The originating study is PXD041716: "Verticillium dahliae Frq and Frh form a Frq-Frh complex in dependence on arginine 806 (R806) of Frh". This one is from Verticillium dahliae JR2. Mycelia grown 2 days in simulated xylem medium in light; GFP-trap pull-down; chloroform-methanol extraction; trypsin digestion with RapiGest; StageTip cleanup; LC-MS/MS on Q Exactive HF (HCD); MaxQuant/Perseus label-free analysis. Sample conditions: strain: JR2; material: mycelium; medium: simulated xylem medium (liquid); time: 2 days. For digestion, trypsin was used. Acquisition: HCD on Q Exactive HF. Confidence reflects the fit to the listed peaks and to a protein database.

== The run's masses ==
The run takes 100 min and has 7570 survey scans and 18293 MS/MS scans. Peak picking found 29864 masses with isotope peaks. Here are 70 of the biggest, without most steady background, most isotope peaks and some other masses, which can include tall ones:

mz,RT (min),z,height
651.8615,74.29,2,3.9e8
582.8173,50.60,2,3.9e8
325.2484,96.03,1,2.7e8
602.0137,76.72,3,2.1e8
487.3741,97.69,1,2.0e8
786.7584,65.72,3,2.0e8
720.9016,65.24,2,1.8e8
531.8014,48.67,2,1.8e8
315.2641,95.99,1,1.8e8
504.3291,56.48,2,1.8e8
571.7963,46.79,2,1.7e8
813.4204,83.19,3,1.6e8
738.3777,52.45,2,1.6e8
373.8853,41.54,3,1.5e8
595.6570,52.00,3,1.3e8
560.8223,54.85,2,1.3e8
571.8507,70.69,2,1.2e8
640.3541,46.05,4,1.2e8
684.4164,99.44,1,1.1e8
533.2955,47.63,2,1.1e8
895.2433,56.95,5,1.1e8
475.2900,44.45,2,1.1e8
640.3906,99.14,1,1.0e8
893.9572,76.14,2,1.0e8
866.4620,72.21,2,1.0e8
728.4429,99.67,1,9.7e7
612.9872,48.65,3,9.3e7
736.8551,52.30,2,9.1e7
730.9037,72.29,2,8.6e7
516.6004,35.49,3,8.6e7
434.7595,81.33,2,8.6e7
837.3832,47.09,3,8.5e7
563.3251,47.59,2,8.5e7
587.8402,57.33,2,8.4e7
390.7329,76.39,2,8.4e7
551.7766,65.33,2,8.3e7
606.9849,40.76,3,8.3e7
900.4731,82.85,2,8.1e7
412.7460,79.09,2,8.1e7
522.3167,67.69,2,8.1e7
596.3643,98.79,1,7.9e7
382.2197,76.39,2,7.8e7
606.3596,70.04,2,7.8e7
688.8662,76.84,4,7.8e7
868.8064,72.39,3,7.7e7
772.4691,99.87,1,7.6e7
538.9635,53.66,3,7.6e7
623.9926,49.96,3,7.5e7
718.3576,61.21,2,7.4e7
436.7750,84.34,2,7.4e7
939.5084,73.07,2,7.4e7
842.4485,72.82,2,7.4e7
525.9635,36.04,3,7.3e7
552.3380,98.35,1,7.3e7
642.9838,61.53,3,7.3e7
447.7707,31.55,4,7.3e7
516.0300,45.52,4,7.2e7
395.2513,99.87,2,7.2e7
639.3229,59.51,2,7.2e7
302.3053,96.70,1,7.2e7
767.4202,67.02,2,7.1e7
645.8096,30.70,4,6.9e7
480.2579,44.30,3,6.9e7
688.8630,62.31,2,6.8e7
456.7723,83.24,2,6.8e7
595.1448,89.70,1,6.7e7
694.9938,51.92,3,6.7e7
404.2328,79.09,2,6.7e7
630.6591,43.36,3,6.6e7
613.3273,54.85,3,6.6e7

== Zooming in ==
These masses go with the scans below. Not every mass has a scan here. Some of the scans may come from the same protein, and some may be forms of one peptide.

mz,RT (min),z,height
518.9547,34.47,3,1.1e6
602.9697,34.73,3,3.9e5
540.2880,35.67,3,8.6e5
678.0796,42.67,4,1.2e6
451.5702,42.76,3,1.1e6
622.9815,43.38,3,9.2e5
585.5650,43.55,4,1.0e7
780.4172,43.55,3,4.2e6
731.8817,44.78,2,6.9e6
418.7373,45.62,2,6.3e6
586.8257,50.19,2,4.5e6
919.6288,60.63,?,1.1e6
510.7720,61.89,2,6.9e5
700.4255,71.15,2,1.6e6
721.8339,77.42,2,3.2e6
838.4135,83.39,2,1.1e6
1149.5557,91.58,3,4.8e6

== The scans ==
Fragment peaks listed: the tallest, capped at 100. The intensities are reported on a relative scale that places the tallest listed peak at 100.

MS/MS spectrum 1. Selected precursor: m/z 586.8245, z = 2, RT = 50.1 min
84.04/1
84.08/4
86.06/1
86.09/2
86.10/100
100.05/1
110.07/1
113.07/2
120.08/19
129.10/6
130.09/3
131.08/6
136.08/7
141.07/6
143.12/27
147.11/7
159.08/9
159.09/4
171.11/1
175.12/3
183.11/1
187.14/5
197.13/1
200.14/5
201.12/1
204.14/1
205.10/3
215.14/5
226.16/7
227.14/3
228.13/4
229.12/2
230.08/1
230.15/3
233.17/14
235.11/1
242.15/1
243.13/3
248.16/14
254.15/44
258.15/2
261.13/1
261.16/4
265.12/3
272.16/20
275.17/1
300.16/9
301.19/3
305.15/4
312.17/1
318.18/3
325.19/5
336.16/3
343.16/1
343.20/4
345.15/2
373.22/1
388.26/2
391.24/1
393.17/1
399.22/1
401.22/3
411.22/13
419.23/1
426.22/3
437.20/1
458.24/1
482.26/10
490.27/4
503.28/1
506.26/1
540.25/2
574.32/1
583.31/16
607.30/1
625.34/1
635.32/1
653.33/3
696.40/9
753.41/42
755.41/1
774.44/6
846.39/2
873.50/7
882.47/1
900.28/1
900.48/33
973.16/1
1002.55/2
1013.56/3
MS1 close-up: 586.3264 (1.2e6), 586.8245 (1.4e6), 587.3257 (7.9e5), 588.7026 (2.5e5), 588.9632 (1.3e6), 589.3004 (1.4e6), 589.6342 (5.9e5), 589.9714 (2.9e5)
Ions assigned: 84.08 (immonium K-NH3); 86.10 (immonium L/I); 120.08 (immonium F); 129.10 (y1-H2O); 130.09 (y1-NH3); 131.08 (a2); 136.08 (immonium Y); 141.07 (b2-H2O); 143.12 (internal-GI-CO); 147.11 (y1); 159.08 (b2); 171.11 (internal-GI); 187.14 (internal-TI-CO); 197.13 (internal-TI-H2O); 205.10 (internal-FG); 215.14 (internal-TI); 230.15 (y2-H2O); 233.17 (internal-IF-CO); 235.11 (internal-AY); 248.16 (y2); 254.15 (b3-H2O); 261.16 (internal-IF); 265.12 (internal-YT); 272.16 (b3); 318.18 (internal-IFG); 336.16 (internal-TAY); 343.20 (internal-GITA); 391.24 (a4); 401.22 (b4-H2O); 411.22 (y3); 419.23 (b4); 437.20 (internal-TAYT); 458.24 (b5-H2O); 482.26 (y4); 583.31 (y5); 696.40 (y6); 753.41 (y7); 882.47 (y8-H2O); 900.48 (y8); 1013.56 (y9)
Top candidate: GTIFGITAYTK via the M+1 peak (confidence 99%)

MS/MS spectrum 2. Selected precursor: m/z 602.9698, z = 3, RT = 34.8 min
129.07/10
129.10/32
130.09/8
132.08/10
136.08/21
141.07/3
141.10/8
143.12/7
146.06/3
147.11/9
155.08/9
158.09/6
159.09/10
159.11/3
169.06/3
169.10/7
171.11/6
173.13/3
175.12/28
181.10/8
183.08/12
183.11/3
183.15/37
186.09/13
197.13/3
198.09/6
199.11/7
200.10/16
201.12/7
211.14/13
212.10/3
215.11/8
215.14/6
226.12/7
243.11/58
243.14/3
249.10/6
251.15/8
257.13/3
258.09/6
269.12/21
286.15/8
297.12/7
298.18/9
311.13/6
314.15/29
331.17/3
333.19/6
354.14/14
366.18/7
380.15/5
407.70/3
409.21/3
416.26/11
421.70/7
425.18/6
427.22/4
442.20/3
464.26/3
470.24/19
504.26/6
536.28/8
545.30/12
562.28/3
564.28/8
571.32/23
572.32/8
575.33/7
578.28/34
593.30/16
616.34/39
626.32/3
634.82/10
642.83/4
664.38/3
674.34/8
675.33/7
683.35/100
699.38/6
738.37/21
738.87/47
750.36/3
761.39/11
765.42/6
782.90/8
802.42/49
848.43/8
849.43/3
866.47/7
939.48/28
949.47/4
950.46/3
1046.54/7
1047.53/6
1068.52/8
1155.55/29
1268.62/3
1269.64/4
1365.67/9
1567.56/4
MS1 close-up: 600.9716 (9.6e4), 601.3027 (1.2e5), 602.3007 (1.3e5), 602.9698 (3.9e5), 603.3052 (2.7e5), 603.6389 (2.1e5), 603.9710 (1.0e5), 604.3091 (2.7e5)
Ions assigned: 158.09 (y1-NH3); 159.09 (immonium W); 173.13 (internal-IS-CO); 175.12 (y1); 183.11 (internal-IS-H2O); 183.15 (internal-PI-CO); 186.09 (internal-GQ); 200.10 (internal-QA); 201.12 (internal-IS); 211.14 (internal-PI); 215.11 (a3); 226.12 (internal-QP); 243.11 (b3); 257.13 (internal-GQA); 286.15 (a4); 297.12 (b4-NH3); 298.18 (internal-PIS); 314.15 (b4); 354.14 (internal-SEH); 416.26 (y3); 425.18 (b5-NH3); 427.22 (internal-PISE); 442.20 (b5); 470.24 (y7^2); 545.30 (y4); 564.28 (internal-PISEH); 578.28 (y9^2); 616.34 (y5); 634.82 (y10^2); 683.35 (y11^2); 738.37 (y12-H2O^2); 738.87 (y12-NH3^2); 750.36 (internal-PISEHW); 782.90 (y13^2); 802.42 (y6); 939.48 (y7); 1068.52 (y8); 1155.55 (y9)
Top candidate: GGQAQPISEHWAEQLR (confidence 99%)

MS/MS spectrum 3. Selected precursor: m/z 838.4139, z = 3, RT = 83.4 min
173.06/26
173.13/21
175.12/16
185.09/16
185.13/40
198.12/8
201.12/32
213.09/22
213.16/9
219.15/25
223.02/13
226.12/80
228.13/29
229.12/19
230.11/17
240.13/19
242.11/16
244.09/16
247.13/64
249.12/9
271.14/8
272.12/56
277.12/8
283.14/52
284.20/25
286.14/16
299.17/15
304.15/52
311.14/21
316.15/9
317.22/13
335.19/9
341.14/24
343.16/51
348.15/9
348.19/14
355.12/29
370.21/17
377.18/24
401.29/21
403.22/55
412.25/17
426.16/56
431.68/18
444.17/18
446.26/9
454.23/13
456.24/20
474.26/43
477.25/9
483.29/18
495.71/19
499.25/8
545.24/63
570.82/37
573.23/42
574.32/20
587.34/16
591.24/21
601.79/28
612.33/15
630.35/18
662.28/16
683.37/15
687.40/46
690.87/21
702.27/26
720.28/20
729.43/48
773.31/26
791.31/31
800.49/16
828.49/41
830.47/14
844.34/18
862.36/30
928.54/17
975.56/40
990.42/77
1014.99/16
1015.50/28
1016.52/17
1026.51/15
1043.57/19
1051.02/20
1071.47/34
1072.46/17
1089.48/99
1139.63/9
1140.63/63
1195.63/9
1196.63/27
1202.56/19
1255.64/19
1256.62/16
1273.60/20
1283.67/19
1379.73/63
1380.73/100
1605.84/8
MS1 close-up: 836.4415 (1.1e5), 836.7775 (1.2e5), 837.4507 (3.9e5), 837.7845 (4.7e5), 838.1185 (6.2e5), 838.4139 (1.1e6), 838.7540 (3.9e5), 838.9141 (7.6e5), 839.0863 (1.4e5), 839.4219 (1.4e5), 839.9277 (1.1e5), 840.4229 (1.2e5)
Ions assigned: 283.14 (a2); 311.14 (b2); 317.22 (y3); 446.26 (y4); 570.82 (y10^2); 573.23 (b4); 574.32 (y5); 687.40 (y6); 800.49 (y7); 928.54 (y8); 1043.57 (y9); 1140.63 (y10); 1255.64 (y11)
Top candidate: FYFDVETVGSLDPDQIIQEGIK (confidence 90%)
Apparently also in the isolation window: FVQTFVLAPQPSGYFVVNDILR (3+), giving 175.12 (y1); 401.29 (y3); 630.35 (y5); 729.43 (y6); 828.49 (y7); 975.56 (y8); 1379.73 (y12)

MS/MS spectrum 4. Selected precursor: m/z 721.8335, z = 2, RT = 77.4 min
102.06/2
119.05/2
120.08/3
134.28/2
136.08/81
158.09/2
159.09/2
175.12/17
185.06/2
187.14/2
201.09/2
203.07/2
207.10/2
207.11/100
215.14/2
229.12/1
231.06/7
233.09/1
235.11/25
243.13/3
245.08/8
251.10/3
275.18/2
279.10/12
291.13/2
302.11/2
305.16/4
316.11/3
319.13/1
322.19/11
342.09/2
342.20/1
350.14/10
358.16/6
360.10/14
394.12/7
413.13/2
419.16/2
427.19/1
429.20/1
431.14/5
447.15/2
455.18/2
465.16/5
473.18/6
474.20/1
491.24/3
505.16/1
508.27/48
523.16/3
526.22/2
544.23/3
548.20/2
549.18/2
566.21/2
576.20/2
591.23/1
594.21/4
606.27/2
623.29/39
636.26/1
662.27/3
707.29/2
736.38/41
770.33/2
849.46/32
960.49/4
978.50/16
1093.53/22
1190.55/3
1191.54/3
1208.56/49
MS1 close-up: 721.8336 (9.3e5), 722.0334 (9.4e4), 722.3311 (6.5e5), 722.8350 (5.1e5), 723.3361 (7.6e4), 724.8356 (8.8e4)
Ions assigned: 102.06 (immonium E); 120.08 (immonium F); 136.08 (immonium Y); 158.09 (y1-NH3); 159.09 (immonium W); 175.12 (y1); 203.07 (internal-DD-CO); 207.11 (a2); 215.14 (internal-EL-CO); 229.12 (internal-ID); 231.06 (internal-DD); 235.11 (b2); 243.13 (internal-EL); 245.08 (internal-DE); 251.10 (internal-YD-CO); 279.10 (internal-YD); 302.11 (internal-DW); 305.16 (y2-NH3); 322.19 (y2); 342.09 (internal-DDE-H2O); 342.20 (internal-LID); 350.14 (b3); 358.16 (internal-DEL); 360.10 (internal-DDE); 394.12 (internal-YDD); 447.15 (b4-H2O); 465.16 (b4); 473.18 (internal-DDEL); 491.24 (y3-NH3); 508.27 (y3); 523.16 (internal-YDDE); 566.21 (a5); 576.20 (b5-H2O); 594.21 (b5); 606.27 (y4-NH3); 623.29 (y4); 707.29 (b6); 736.38 (y5); 849.46 (y6); 960.49 (y7-H2O); 978.50 (y7); 1093.53 (y8); 1190.55 (y9-H2O); 1191.54 (y9-NH3); 1208.56 (y9)
Top candidate: AYDDELIDWFR (confidence 99%)

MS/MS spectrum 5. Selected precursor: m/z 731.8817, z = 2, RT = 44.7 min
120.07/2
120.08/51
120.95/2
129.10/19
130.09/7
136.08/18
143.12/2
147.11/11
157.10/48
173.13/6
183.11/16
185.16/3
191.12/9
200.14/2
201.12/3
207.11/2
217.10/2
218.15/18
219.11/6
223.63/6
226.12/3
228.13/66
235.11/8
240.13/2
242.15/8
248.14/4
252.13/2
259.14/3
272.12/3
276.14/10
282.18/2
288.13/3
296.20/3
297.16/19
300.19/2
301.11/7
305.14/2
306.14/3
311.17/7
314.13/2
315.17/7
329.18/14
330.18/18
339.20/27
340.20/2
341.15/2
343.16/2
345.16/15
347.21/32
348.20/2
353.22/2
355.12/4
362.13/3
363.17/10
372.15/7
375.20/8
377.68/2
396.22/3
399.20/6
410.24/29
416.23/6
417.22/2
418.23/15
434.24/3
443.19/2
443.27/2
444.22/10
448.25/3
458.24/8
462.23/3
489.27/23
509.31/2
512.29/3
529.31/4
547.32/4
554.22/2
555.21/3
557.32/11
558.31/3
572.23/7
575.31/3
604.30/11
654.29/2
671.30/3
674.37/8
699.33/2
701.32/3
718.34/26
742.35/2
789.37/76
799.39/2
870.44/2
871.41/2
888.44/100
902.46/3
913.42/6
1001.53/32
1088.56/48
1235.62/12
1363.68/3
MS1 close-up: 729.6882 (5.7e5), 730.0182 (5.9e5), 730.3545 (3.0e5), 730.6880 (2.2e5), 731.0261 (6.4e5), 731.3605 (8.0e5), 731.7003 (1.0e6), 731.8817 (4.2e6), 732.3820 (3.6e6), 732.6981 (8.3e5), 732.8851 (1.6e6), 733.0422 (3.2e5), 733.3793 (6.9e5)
Ions assigned: 120.08 (immonium F); 129.10 (a2); 130.09 (y1-NH3); 147.11 (y1); 157.10 (b2); 191.12 (internal-AF-CO); 200.14 (a3); 201.12 (y2-NH3); 207.11 (internal-FS-CO); 217.10 (internal-FS-H2O); 218.15 (y2); 219.11 (internal-AF); 228.13 (b3); 235.11 (internal-FS); 272.12 (internal-AAE); 276.14 (internal-GAF); 282.18 (internal-SIV-H2O); 300.19 (internal-SIV); 301.11 (internal-AND); 329.18 (y3-H2O); 343.16 (internal-AAEA); 347.21 (a4); 363.17 (internal-GAFS); 372.15 (internal-ANDA); 375.20 (b4); 418.23 (y4); 434.24 (a5); 444.22 (b5-H2O); 462.23 (b5); 489.27 (y5); 547.32 (a6); 575.31 (b6); 604.30 (y6); 701.32 (y7-NH3); 718.34 (y7); 789.37 (y8); 870.44 (y9-H2O); 871.41 (y9-NH3); 888.44 (y9); 1001.53 (y10); 1088.56 (y11); 1235.62 (y12); 1363.68 (y14)
Top candidate: VGAFSIVANDAAEAK (confidence 99%)

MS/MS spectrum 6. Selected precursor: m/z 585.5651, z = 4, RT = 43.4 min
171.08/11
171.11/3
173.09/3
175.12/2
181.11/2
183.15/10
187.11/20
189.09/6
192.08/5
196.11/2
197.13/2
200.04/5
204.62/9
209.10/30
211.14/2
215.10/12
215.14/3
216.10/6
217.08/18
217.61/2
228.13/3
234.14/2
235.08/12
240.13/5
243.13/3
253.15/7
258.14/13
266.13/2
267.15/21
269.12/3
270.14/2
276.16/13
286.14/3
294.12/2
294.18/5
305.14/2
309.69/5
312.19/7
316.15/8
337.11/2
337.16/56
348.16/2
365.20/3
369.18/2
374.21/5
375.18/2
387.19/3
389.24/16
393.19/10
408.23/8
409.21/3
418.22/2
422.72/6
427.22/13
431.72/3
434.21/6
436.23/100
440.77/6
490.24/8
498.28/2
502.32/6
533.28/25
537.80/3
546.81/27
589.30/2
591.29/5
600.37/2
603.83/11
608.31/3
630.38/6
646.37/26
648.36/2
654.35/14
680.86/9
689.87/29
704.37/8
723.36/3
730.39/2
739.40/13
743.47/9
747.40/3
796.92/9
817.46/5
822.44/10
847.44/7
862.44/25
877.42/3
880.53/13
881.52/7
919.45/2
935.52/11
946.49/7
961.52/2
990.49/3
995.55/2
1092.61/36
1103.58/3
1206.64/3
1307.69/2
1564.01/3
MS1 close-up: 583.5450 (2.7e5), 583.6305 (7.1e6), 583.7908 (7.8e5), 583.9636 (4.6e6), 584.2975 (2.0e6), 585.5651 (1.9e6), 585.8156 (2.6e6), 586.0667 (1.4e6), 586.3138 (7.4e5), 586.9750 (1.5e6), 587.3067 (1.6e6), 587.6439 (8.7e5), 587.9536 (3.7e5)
Ions assigned: 171.11 (internal-VA); 173.09 (internal-AT); 181.11 (a2); 183.15 (internal-PI-CO); 187.11 (internal-DV-CO); 189.09 (internal-TD-CO); 197.13 (internal-VP); 209.10 (b2); 211.14 (internal-PI); 215.10 (internal-DV); 215.14 (internal-IT); 216.10 (internal-TN); 217.08 (internal-TD); 228.13 (internal-QV); 243.13 (internal-LE); 258.14 (y2-H2O); 266.13 (internal-HQ); 267.15 (b5^2); 276.16 (y2); 286.14 (internal-DVA); 294.18 (y7^3); 312.19 (internal-PIT); 316.15 (internal-TDV); 337.16 (b3); 374.21 (b7^2); 387.19 (internal-TDVA); 389.24 (y3); 408.23 (a4); 418.22 (b4-H2O); 422.72 (b8-H2O^2); 427.22 (internal-PITD); 431.72 (b8^2); 436.23 (b4); 440.77 (y7^2); 498.28 (y8^2); 502.32 (y4); 533.28 (b5); 537.80 (y9-H2O^2); 546.81 (y9^2); 591.29 (internal-PDHLQ); 603.83 (y10^2); 630.38 (y5); 646.37 (b6); 654.35 (y11^2); 680.86 (y12-H2O^2); 689.87 (y12^2); 730.39 (b7-NH3); 739.40 (y13^2); 743.47 (y6); 796.92 (y14^2); 847.44 (y15^2); 862.44 (b8); 880.53 (y7); 961.52 (b9); 995.55 (y8); 1092.61 (y9); 1206.64 (y10); 1307.69 (y11)
Top candidate: AHQVPITDVATNPDHLQILEK (confidence 99%)

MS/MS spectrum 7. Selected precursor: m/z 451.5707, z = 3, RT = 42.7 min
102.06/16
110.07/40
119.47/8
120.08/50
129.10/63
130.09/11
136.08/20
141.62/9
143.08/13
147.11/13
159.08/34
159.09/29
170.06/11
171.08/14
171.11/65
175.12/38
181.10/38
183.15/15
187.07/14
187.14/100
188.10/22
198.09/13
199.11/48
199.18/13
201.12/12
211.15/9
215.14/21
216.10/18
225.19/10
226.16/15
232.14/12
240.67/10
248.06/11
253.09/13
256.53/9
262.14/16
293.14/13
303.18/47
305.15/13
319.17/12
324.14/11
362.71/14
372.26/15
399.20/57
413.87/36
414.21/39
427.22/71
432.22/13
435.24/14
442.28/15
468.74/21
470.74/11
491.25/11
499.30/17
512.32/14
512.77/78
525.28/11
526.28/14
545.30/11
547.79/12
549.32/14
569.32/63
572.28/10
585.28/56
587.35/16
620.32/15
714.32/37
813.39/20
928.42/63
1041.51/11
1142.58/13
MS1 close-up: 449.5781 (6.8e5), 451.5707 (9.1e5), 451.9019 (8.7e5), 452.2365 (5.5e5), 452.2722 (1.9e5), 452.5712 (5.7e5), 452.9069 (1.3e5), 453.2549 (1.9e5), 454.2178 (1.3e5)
Ions assigned: 102.06 (immonium E); 110.07 (immonium H); 129.10 (y1-H2O); 130.09 (y1-NH3); 147.11 (y1); 159.09 (immonium W); 183.15 (a2); 211.15 (b2); 262.14 (y2); 293.14 (y4^2); 399.20 (y3); 413.87 (y10^3); 414.21 (y10^3 iso1); 427.22 (internal-PTLD); 585.28 (y4); 620.32 (y10^2); 714.32 (y5); 813.39 (y6); 928.42 (y7); 1041.51 (y8)
Top candidate: IPTLDVEWHDK (confidence 90%)

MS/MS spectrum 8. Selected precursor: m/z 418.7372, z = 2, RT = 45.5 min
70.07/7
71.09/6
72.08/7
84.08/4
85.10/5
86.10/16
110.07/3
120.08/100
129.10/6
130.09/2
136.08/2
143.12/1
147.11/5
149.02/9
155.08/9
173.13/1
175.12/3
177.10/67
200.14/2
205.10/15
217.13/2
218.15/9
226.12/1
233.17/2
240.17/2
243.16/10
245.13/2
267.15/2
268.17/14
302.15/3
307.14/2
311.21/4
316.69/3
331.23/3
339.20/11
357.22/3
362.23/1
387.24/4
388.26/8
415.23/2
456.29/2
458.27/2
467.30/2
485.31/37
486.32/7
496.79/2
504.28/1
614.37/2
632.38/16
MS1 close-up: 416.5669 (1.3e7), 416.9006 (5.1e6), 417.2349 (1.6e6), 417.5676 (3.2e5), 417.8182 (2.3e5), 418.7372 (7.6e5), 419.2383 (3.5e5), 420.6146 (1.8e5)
Ions assigned: 70.07 (immonium P); 84.08 (immonium K-NH3); 86.10 (immonium L/I); 120.08 (immonium F); 129.10 (y1-H2O); 130.09 (y1-NH3); 147.11 (y1); 155.08 (internal-PG); 177.10 (a2); 200.14 (y2-H2O); 205.10 (b2); 217.13 (internal-FP-CO); 218.15 (y2); 243.16 (y5^2); 245.13 (internal-FP); 268.17 (internal-PGL); 302.15 (internal-FPG); 316.69 (y6^2); 331.23 (y3); 339.20 (internal-PGLA); 388.26 (y4); 415.23 (internal-FPGL); 485.31 (y5); 632.38 (y6)
Top candidate: GFFPGLAK (confidence 99%)

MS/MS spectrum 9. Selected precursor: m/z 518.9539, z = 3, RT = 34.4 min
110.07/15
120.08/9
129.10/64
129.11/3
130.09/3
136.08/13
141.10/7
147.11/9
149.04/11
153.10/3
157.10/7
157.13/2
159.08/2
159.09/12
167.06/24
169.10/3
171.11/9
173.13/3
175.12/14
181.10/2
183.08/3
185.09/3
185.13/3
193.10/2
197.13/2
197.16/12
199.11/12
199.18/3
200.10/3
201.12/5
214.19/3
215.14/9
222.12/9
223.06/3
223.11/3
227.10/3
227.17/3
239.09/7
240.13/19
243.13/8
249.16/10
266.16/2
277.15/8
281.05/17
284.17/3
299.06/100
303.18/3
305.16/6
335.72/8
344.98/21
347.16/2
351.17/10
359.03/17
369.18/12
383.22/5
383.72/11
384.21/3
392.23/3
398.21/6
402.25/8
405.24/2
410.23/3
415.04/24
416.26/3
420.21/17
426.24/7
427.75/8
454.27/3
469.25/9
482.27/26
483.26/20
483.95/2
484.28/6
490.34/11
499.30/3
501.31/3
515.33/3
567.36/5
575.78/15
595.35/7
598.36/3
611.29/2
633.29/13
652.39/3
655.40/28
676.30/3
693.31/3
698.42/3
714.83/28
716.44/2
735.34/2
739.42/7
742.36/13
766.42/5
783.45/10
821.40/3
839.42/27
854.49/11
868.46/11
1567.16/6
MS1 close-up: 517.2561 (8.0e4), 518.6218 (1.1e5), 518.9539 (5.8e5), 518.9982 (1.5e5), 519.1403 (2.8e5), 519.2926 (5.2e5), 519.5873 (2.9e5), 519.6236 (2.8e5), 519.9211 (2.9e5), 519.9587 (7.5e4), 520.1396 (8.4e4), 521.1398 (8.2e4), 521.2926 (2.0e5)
Ions assigned: 110.07 (immonium H); 129.10 (y1-H2O); 130.09 (y1-NH3); 136.08 (immonium Y); 147.11 (y1); 159.09 (immonium W); 214.19 (a2); 266.16 (y2-H2O); 284.17 (y2); 398.21 (y3); 420.21 (y7^2); 469.25 (y4); 501.31 (b4-NH3); 598.36 (b5-NH3); 698.42 (b6-H2O); 716.44 (b6); 742.36 (y6); 821.40 (y7-H2O); 839.42 (y7)
Top candidate: KIYIPTPSWANHK (confidence 99%)

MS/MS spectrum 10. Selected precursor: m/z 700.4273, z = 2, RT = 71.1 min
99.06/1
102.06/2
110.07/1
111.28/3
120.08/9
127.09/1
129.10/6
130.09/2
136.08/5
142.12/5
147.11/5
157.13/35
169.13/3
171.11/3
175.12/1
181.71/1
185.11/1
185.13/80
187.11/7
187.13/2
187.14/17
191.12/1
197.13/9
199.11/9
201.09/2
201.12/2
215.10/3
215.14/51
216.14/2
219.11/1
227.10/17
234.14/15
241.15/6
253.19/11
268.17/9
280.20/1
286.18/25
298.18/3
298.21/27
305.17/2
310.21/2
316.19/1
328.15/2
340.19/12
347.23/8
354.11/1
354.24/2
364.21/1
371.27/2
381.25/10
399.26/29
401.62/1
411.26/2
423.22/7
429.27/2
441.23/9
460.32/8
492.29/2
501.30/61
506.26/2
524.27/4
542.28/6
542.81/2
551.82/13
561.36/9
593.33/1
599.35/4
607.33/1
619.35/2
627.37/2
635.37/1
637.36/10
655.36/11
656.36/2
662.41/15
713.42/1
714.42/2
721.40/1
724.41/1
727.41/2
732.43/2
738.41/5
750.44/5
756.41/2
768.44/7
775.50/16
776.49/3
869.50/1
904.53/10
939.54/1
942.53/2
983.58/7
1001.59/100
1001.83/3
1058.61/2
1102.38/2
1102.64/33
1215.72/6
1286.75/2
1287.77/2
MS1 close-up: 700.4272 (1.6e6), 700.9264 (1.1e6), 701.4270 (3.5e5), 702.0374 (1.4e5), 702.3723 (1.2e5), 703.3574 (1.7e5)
Ions assigned: 102.06 (immonium E); 129.10 (y1-H2O); 130.09 (y1-NH3); 147.11 (y1); 157.13 (a2); 171.11 (internal-TP-CO); 185.13 (b2); 187.14 (internal-IT-CO); 197.13 (internal-IT-H2O); 199.11 (internal-TP); 201.12 (internal-LS); 215.14 (internal-IT); 227.10 (internal-PE); 234.14 (y2); 268.17 (internal-AIT-H2O); 280.20 (b3-H2O); 286.18 (internal-AIT); 298.18 (internal-LTT-H2O); 298.21 (b3); 316.19 (internal-LTT); 340.19 (internal-PEL); 347.23 (y3); 371.27 (a4); 381.25 (b4-H2O); 399.26 (b4); 429.27 (internal-LTTL); 441.23 (internal-ITPE); 460.32 (y4); 492.29 (y9-H2O^2); 501.30 (y9^2); 542.28 (internal-PELTT); 542.81 (y10-H2O^2); 551.82 (y10^2); 561.36 (y5); 635.37 (y12-NH3^2); 655.36 (internal-PELTTL); 662.41 (y6); 775.50 (y7); 904.53 (y8); 983.58 (y9-H2O); 1001.59 (y9); 1102.64 (y10); 1215.72 (y11); 1286.75 (y12)
Top candidate: LAITPELTTLLSK (confidence 99%)

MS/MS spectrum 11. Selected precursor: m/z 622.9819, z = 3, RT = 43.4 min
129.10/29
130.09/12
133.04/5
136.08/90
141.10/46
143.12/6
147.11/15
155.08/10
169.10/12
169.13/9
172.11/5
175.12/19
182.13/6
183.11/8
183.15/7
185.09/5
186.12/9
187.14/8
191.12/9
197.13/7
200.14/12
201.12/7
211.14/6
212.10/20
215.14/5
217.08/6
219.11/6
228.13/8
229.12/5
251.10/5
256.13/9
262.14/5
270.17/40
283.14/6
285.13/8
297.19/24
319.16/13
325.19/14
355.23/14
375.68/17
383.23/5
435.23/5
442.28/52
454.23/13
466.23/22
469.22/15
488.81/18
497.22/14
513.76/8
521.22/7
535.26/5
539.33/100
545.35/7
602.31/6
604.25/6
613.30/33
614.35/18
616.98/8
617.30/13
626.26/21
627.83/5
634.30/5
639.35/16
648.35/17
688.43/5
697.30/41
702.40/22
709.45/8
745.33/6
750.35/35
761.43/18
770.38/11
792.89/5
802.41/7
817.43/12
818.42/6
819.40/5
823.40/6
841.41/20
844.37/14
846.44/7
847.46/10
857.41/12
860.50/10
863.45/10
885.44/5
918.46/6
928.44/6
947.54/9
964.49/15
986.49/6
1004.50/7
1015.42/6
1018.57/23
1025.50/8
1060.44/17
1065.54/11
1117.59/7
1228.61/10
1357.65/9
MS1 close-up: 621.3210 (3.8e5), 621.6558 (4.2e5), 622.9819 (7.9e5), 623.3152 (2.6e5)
Ions assigned: 129.10 (y1-H2O); 130.09 (y1-NH3); 136.08 (immonium Y); 147.11 (y1); 186.12 (b1); 212.10 (internal-PGG); 228.13 (internal-GGI); 262.14 (y2); 319.16 (y3); 325.19 (internal-PGGI); 375.68 (y6^2); 454.23 (internal-PGGIE); 466.23 (y4); 613.30 (y5); 616.98 (parent-H2O^3); 617.30 (parent-NH3^3); 627.83 (b11^2); 639.35 (b6); 750.35 (y6); 792.89 (y14^2); 802.41 (b7); 841.41 (y15^2); 863.45 (y7); 885.44 (b8-H2O); 964.49 (y8); 986.49 (b9-H2O); 1004.50 (b9); 1065.54 (y9); 1117.59 (b10); 1228.61 (y10); 1357.65 (y11)
Top candidate: [+57.0215]-KPGGIEYTTIHFFGDK (confidence 55%); or K[+57.0215]PGGIEYTTIHFFGDK (confidence 35%)
The doubt is over which residue is modified.

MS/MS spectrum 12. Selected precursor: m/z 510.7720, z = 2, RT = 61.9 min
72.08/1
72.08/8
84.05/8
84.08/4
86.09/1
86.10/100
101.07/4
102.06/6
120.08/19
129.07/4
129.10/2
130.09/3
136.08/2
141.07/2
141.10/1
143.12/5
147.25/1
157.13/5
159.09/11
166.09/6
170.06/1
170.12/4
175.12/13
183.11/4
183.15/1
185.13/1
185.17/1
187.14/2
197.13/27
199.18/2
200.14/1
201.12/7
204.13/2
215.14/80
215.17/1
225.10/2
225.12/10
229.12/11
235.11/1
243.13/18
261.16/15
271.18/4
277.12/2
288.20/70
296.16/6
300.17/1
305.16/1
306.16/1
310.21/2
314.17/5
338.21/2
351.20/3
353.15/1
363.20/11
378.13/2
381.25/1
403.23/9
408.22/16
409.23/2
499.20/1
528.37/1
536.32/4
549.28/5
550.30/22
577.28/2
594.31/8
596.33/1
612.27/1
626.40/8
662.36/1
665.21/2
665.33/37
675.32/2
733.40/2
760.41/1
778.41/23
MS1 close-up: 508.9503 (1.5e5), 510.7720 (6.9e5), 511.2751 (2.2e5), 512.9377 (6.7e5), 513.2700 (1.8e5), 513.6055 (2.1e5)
Ions assigned: 84.05 (immonium E-H2O); 86.10 (immonium L/I); 102.06 (a1); 120.08 (immonium F); 175.12 (y1); 201.12 (internal-LD-CO); 215.14 (a2); 225.12 (b2-H2O); 229.12 (internal-LD); 243.13 (b2); 271.18 (y2-NH3); 288.20 (y2); 338.21 (b3-H2O); 378.13 (internal-DFD); 403.23 (y3); 550.30 (y4); 665.33 (y5); 778.41 (y6)
Top candidate: ELLDFDLR (confidence 99%)

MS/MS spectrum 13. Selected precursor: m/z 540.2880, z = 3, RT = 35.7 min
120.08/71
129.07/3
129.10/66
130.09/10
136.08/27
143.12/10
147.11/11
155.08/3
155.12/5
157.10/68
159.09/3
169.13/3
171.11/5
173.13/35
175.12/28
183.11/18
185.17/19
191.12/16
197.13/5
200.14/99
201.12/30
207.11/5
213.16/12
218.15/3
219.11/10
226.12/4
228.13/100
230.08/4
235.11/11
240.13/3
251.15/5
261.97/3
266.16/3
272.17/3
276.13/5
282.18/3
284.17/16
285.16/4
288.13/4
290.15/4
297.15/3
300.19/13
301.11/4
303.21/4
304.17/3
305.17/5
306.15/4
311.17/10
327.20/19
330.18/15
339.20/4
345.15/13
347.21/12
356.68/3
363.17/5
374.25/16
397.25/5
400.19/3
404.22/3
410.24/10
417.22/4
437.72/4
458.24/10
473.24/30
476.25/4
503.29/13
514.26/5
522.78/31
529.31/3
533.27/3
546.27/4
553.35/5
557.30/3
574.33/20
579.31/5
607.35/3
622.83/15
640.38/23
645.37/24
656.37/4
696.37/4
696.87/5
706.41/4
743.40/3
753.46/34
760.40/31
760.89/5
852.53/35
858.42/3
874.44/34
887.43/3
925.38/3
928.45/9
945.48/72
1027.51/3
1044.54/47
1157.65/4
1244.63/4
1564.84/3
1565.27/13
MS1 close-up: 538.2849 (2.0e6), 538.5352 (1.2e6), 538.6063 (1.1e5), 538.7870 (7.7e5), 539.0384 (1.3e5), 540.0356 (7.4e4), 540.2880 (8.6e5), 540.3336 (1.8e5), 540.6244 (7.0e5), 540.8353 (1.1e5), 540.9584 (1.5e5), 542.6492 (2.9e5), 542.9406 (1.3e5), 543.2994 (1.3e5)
Against scan 5, this peptide measures about 156.09 Da heavier. Recurring here: that scan's b2 and b3. Shifted by that mass: that scan's y1 to 303.21 (y2 here), y2 to 374.25 (y3 here), y4 to 574.33 (y5 here), y5 to 645.37 (y6 here), y6 to 760.40 (y7 here).
Ions assigned: 120.08 (immonium F); 129.07 (internal-GA); 129.10 (a2); 143.12 (internal-VA-CO); 157.10 (b2); 171.11 (internal-VA); 173.13 (internal-SI-CO); 175.12 (y1); 183.11 (internal-SI-H2O); 185.17 (internal-IV-CO); 191.12 (internal-AF-CO); 200.14 (a3); 201.12 (internal-SI); 207.11 (internal-FS-CO); 213.16 (internal-IV); 219.11 (internal-AF); 228.13 (b3); 230.08 (internal-ND); 235.11 (internal-FS); 276.13 (internal-GAF); 282.18 (internal-SIV-H2O); 288.13 (internal-AFS-H2O); 300.19 (internal-SIV); 301.11 (internal-AND); 303.21 (y2); 306.15 (internal-AFS); 363.17 (internal-GAFS); 374.25 (y3); 400.19 (internal-VAND); 437.72 (y8^2); 473.24 (y9^2); 503.29 (y4); 514.26 (y10-NH3^2); 522.78 (y10^2); 557.30 (b6-H2O); 574.33 (y5); 579.31 (y11^2); 622.83 (y12^2); 645.37 (y6); 656.37 (b7-H2O); 696.37 (y13^2); 696.87 (y13^2 iso1); 760.40 (y7); 874.44 (y8); 928.45 (y9-NH3); 945.48 (y9); 1027.51 (b11-H2O); 1044.54 (y10)
Top candidate: VGAFSIVANDAAEAKR (confidence 99%)

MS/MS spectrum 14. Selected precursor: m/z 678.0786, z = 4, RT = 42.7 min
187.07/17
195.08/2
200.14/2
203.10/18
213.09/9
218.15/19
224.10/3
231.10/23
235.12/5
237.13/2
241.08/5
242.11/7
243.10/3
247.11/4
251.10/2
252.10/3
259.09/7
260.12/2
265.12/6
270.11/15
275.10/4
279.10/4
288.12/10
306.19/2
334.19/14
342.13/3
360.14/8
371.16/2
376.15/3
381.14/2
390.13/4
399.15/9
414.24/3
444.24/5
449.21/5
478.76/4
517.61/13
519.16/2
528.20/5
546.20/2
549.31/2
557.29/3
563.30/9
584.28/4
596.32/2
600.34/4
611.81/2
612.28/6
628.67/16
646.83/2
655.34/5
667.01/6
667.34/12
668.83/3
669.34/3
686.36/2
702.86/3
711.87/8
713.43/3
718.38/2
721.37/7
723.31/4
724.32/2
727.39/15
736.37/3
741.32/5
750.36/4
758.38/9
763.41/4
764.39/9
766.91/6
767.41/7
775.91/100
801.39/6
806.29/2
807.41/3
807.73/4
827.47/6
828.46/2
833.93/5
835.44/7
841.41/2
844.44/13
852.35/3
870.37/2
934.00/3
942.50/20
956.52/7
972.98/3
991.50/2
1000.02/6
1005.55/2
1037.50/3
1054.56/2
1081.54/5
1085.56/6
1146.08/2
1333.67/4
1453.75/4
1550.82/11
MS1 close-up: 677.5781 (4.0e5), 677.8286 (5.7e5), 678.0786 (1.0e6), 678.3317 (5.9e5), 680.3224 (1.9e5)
Ions assigned: 187.07 (b2); 200.14 (y2-H2O); 203.10 (internal-TE-CO); 213.09 (internal-DP); 218.15 (y2); 231.10 (internal-TE); 235.12 (internal-HP); 237.13 (internal-VH); 241.08 (internal-EE-H2O); 251.10 (internal-YD-CO); 259.09 (internal-EE); 260.12 (a3); 270.11 (b3-H2O); 279.10 (internal-YD); 288.12 (b3); 334.19 (internal-PVH); 342.13 (internal-TEE-H2O); 360.14 (internal-TEE); 376.15 (internal-YDP); 399.15 (b4-H2O); 414.24 (y7^2); 444.24 (y4); 449.21 (internal-DPVH); 478.76 (y8^2); 517.61 (y14^3); 528.20 (b5-H2O); 546.20 (b5); 563.30 (y15^3); 596.32 (y16^3); 600.34 (y5); 628.67 (y17^3); 667.01 (y18^3); 667.34 (y18^3 iso1); 713.43 (y6); 718.38 (y13-H2O^2); 721.37 (y19^3); 727.39 (y13^2); 764.39 (y20^3); 766.91 (y14-H2O^2); 767.41 (y14-NH3^2); 775.91 (y14^2); 806.29 (b7-H2O); 827.47 (y7); 835.44 (y15-H2O^2); 844.44 (y15^2); 942.50 (y17^2); 956.52 (y8); 991.50 (y18-NH3^2); 1000.02 (y18^2); 1081.54 (y19^2); 1085.56 (y9); 1146.08 (y20^2); 1550.82 (y14)
Top candidate: DATEEYDPVHPPGTLEENLRPEAK via the M+2 peak (confidence 99%)

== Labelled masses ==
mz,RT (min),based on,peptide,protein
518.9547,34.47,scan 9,KIYIPTPSWANHK,Aspartate aminotransferase (A0AA45APW3)
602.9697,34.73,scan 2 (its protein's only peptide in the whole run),GGQAQPISEHWAEQLR,CCR4-Not complex 3'-5'-exoribonuclease subunit Ccr4 (A0A444S6I5) (rests on one peptide)
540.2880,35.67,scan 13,VGAFSIVANDAAEAKR,Aspartate aminotransferase (A0AA45APW3)
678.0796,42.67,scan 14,DATEEYDPVHPPGTLEENLRPEAK via the M+2 peak,L-lactate dehydrogenase (cytochrome) (A0A2J8FT97)
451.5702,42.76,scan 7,IPTLDVEWHDK,alpha-D-xyloside xylohydrolase (A0A444RXK1)
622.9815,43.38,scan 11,[+57.0215]-KPGGIEYTTIHFFGDK (site uncertain),Phosphomannomutase (A0AA44WPT9)
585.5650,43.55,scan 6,AHQVPITDVATNPDHLQILEK,Phosphoketolase (A0A2J8DGH6)
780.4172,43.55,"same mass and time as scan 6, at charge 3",AHQVPITDVATNPDHLQILEK,Phosphoketolase (A0A2J8DGH6)
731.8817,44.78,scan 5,VGAFSIVANDAAEAK,Aspartate aminotransferase (A0AA45APW3)
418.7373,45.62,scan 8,GFFPGLAK,glycerol kinase (A0A2J8C735)
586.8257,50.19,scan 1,GTIFGITAYTK via the M+1 peak,glycerol kinase (A0A2J8C735)
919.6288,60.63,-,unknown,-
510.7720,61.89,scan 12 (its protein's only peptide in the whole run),ELLDFDLR,aguA (rests on one peptide)
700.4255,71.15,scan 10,LAITPELTTLLSK,Phosphomannomutase (A0AA44WPT9)
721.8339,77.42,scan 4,AYDDELIDWFR,glycerol kinase (A0A2J8C735)
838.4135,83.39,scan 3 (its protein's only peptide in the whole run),FYFDVETVGSLDPDQIIQEGIK,DNA-directed RNA polymerase II subunit RPB3 (A0AA45ARG2) (rests on one peptide)
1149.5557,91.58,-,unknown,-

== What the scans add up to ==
- Scans 1, 4 and 8: 3 peptides of glycerol kinase (BJF96_g3892, A0A2J8C735). These scans cover residues 206-216, 265-272 and 374-384 of its 512 residues.
- Scans 5, 9 and 13: 3 peptides of Aspartate aminotransferase (BJF96_g1275, A0AA45APW3). These scans cover residues 157-169 and 291-306 of its 433 residues.
- Scans 10 and 11: 2 peptides of Phosphomannomutase (BJF96_g2019, A0AA44WPT9). These scans cover residues 40-52 and 224-239 of its 276 residues.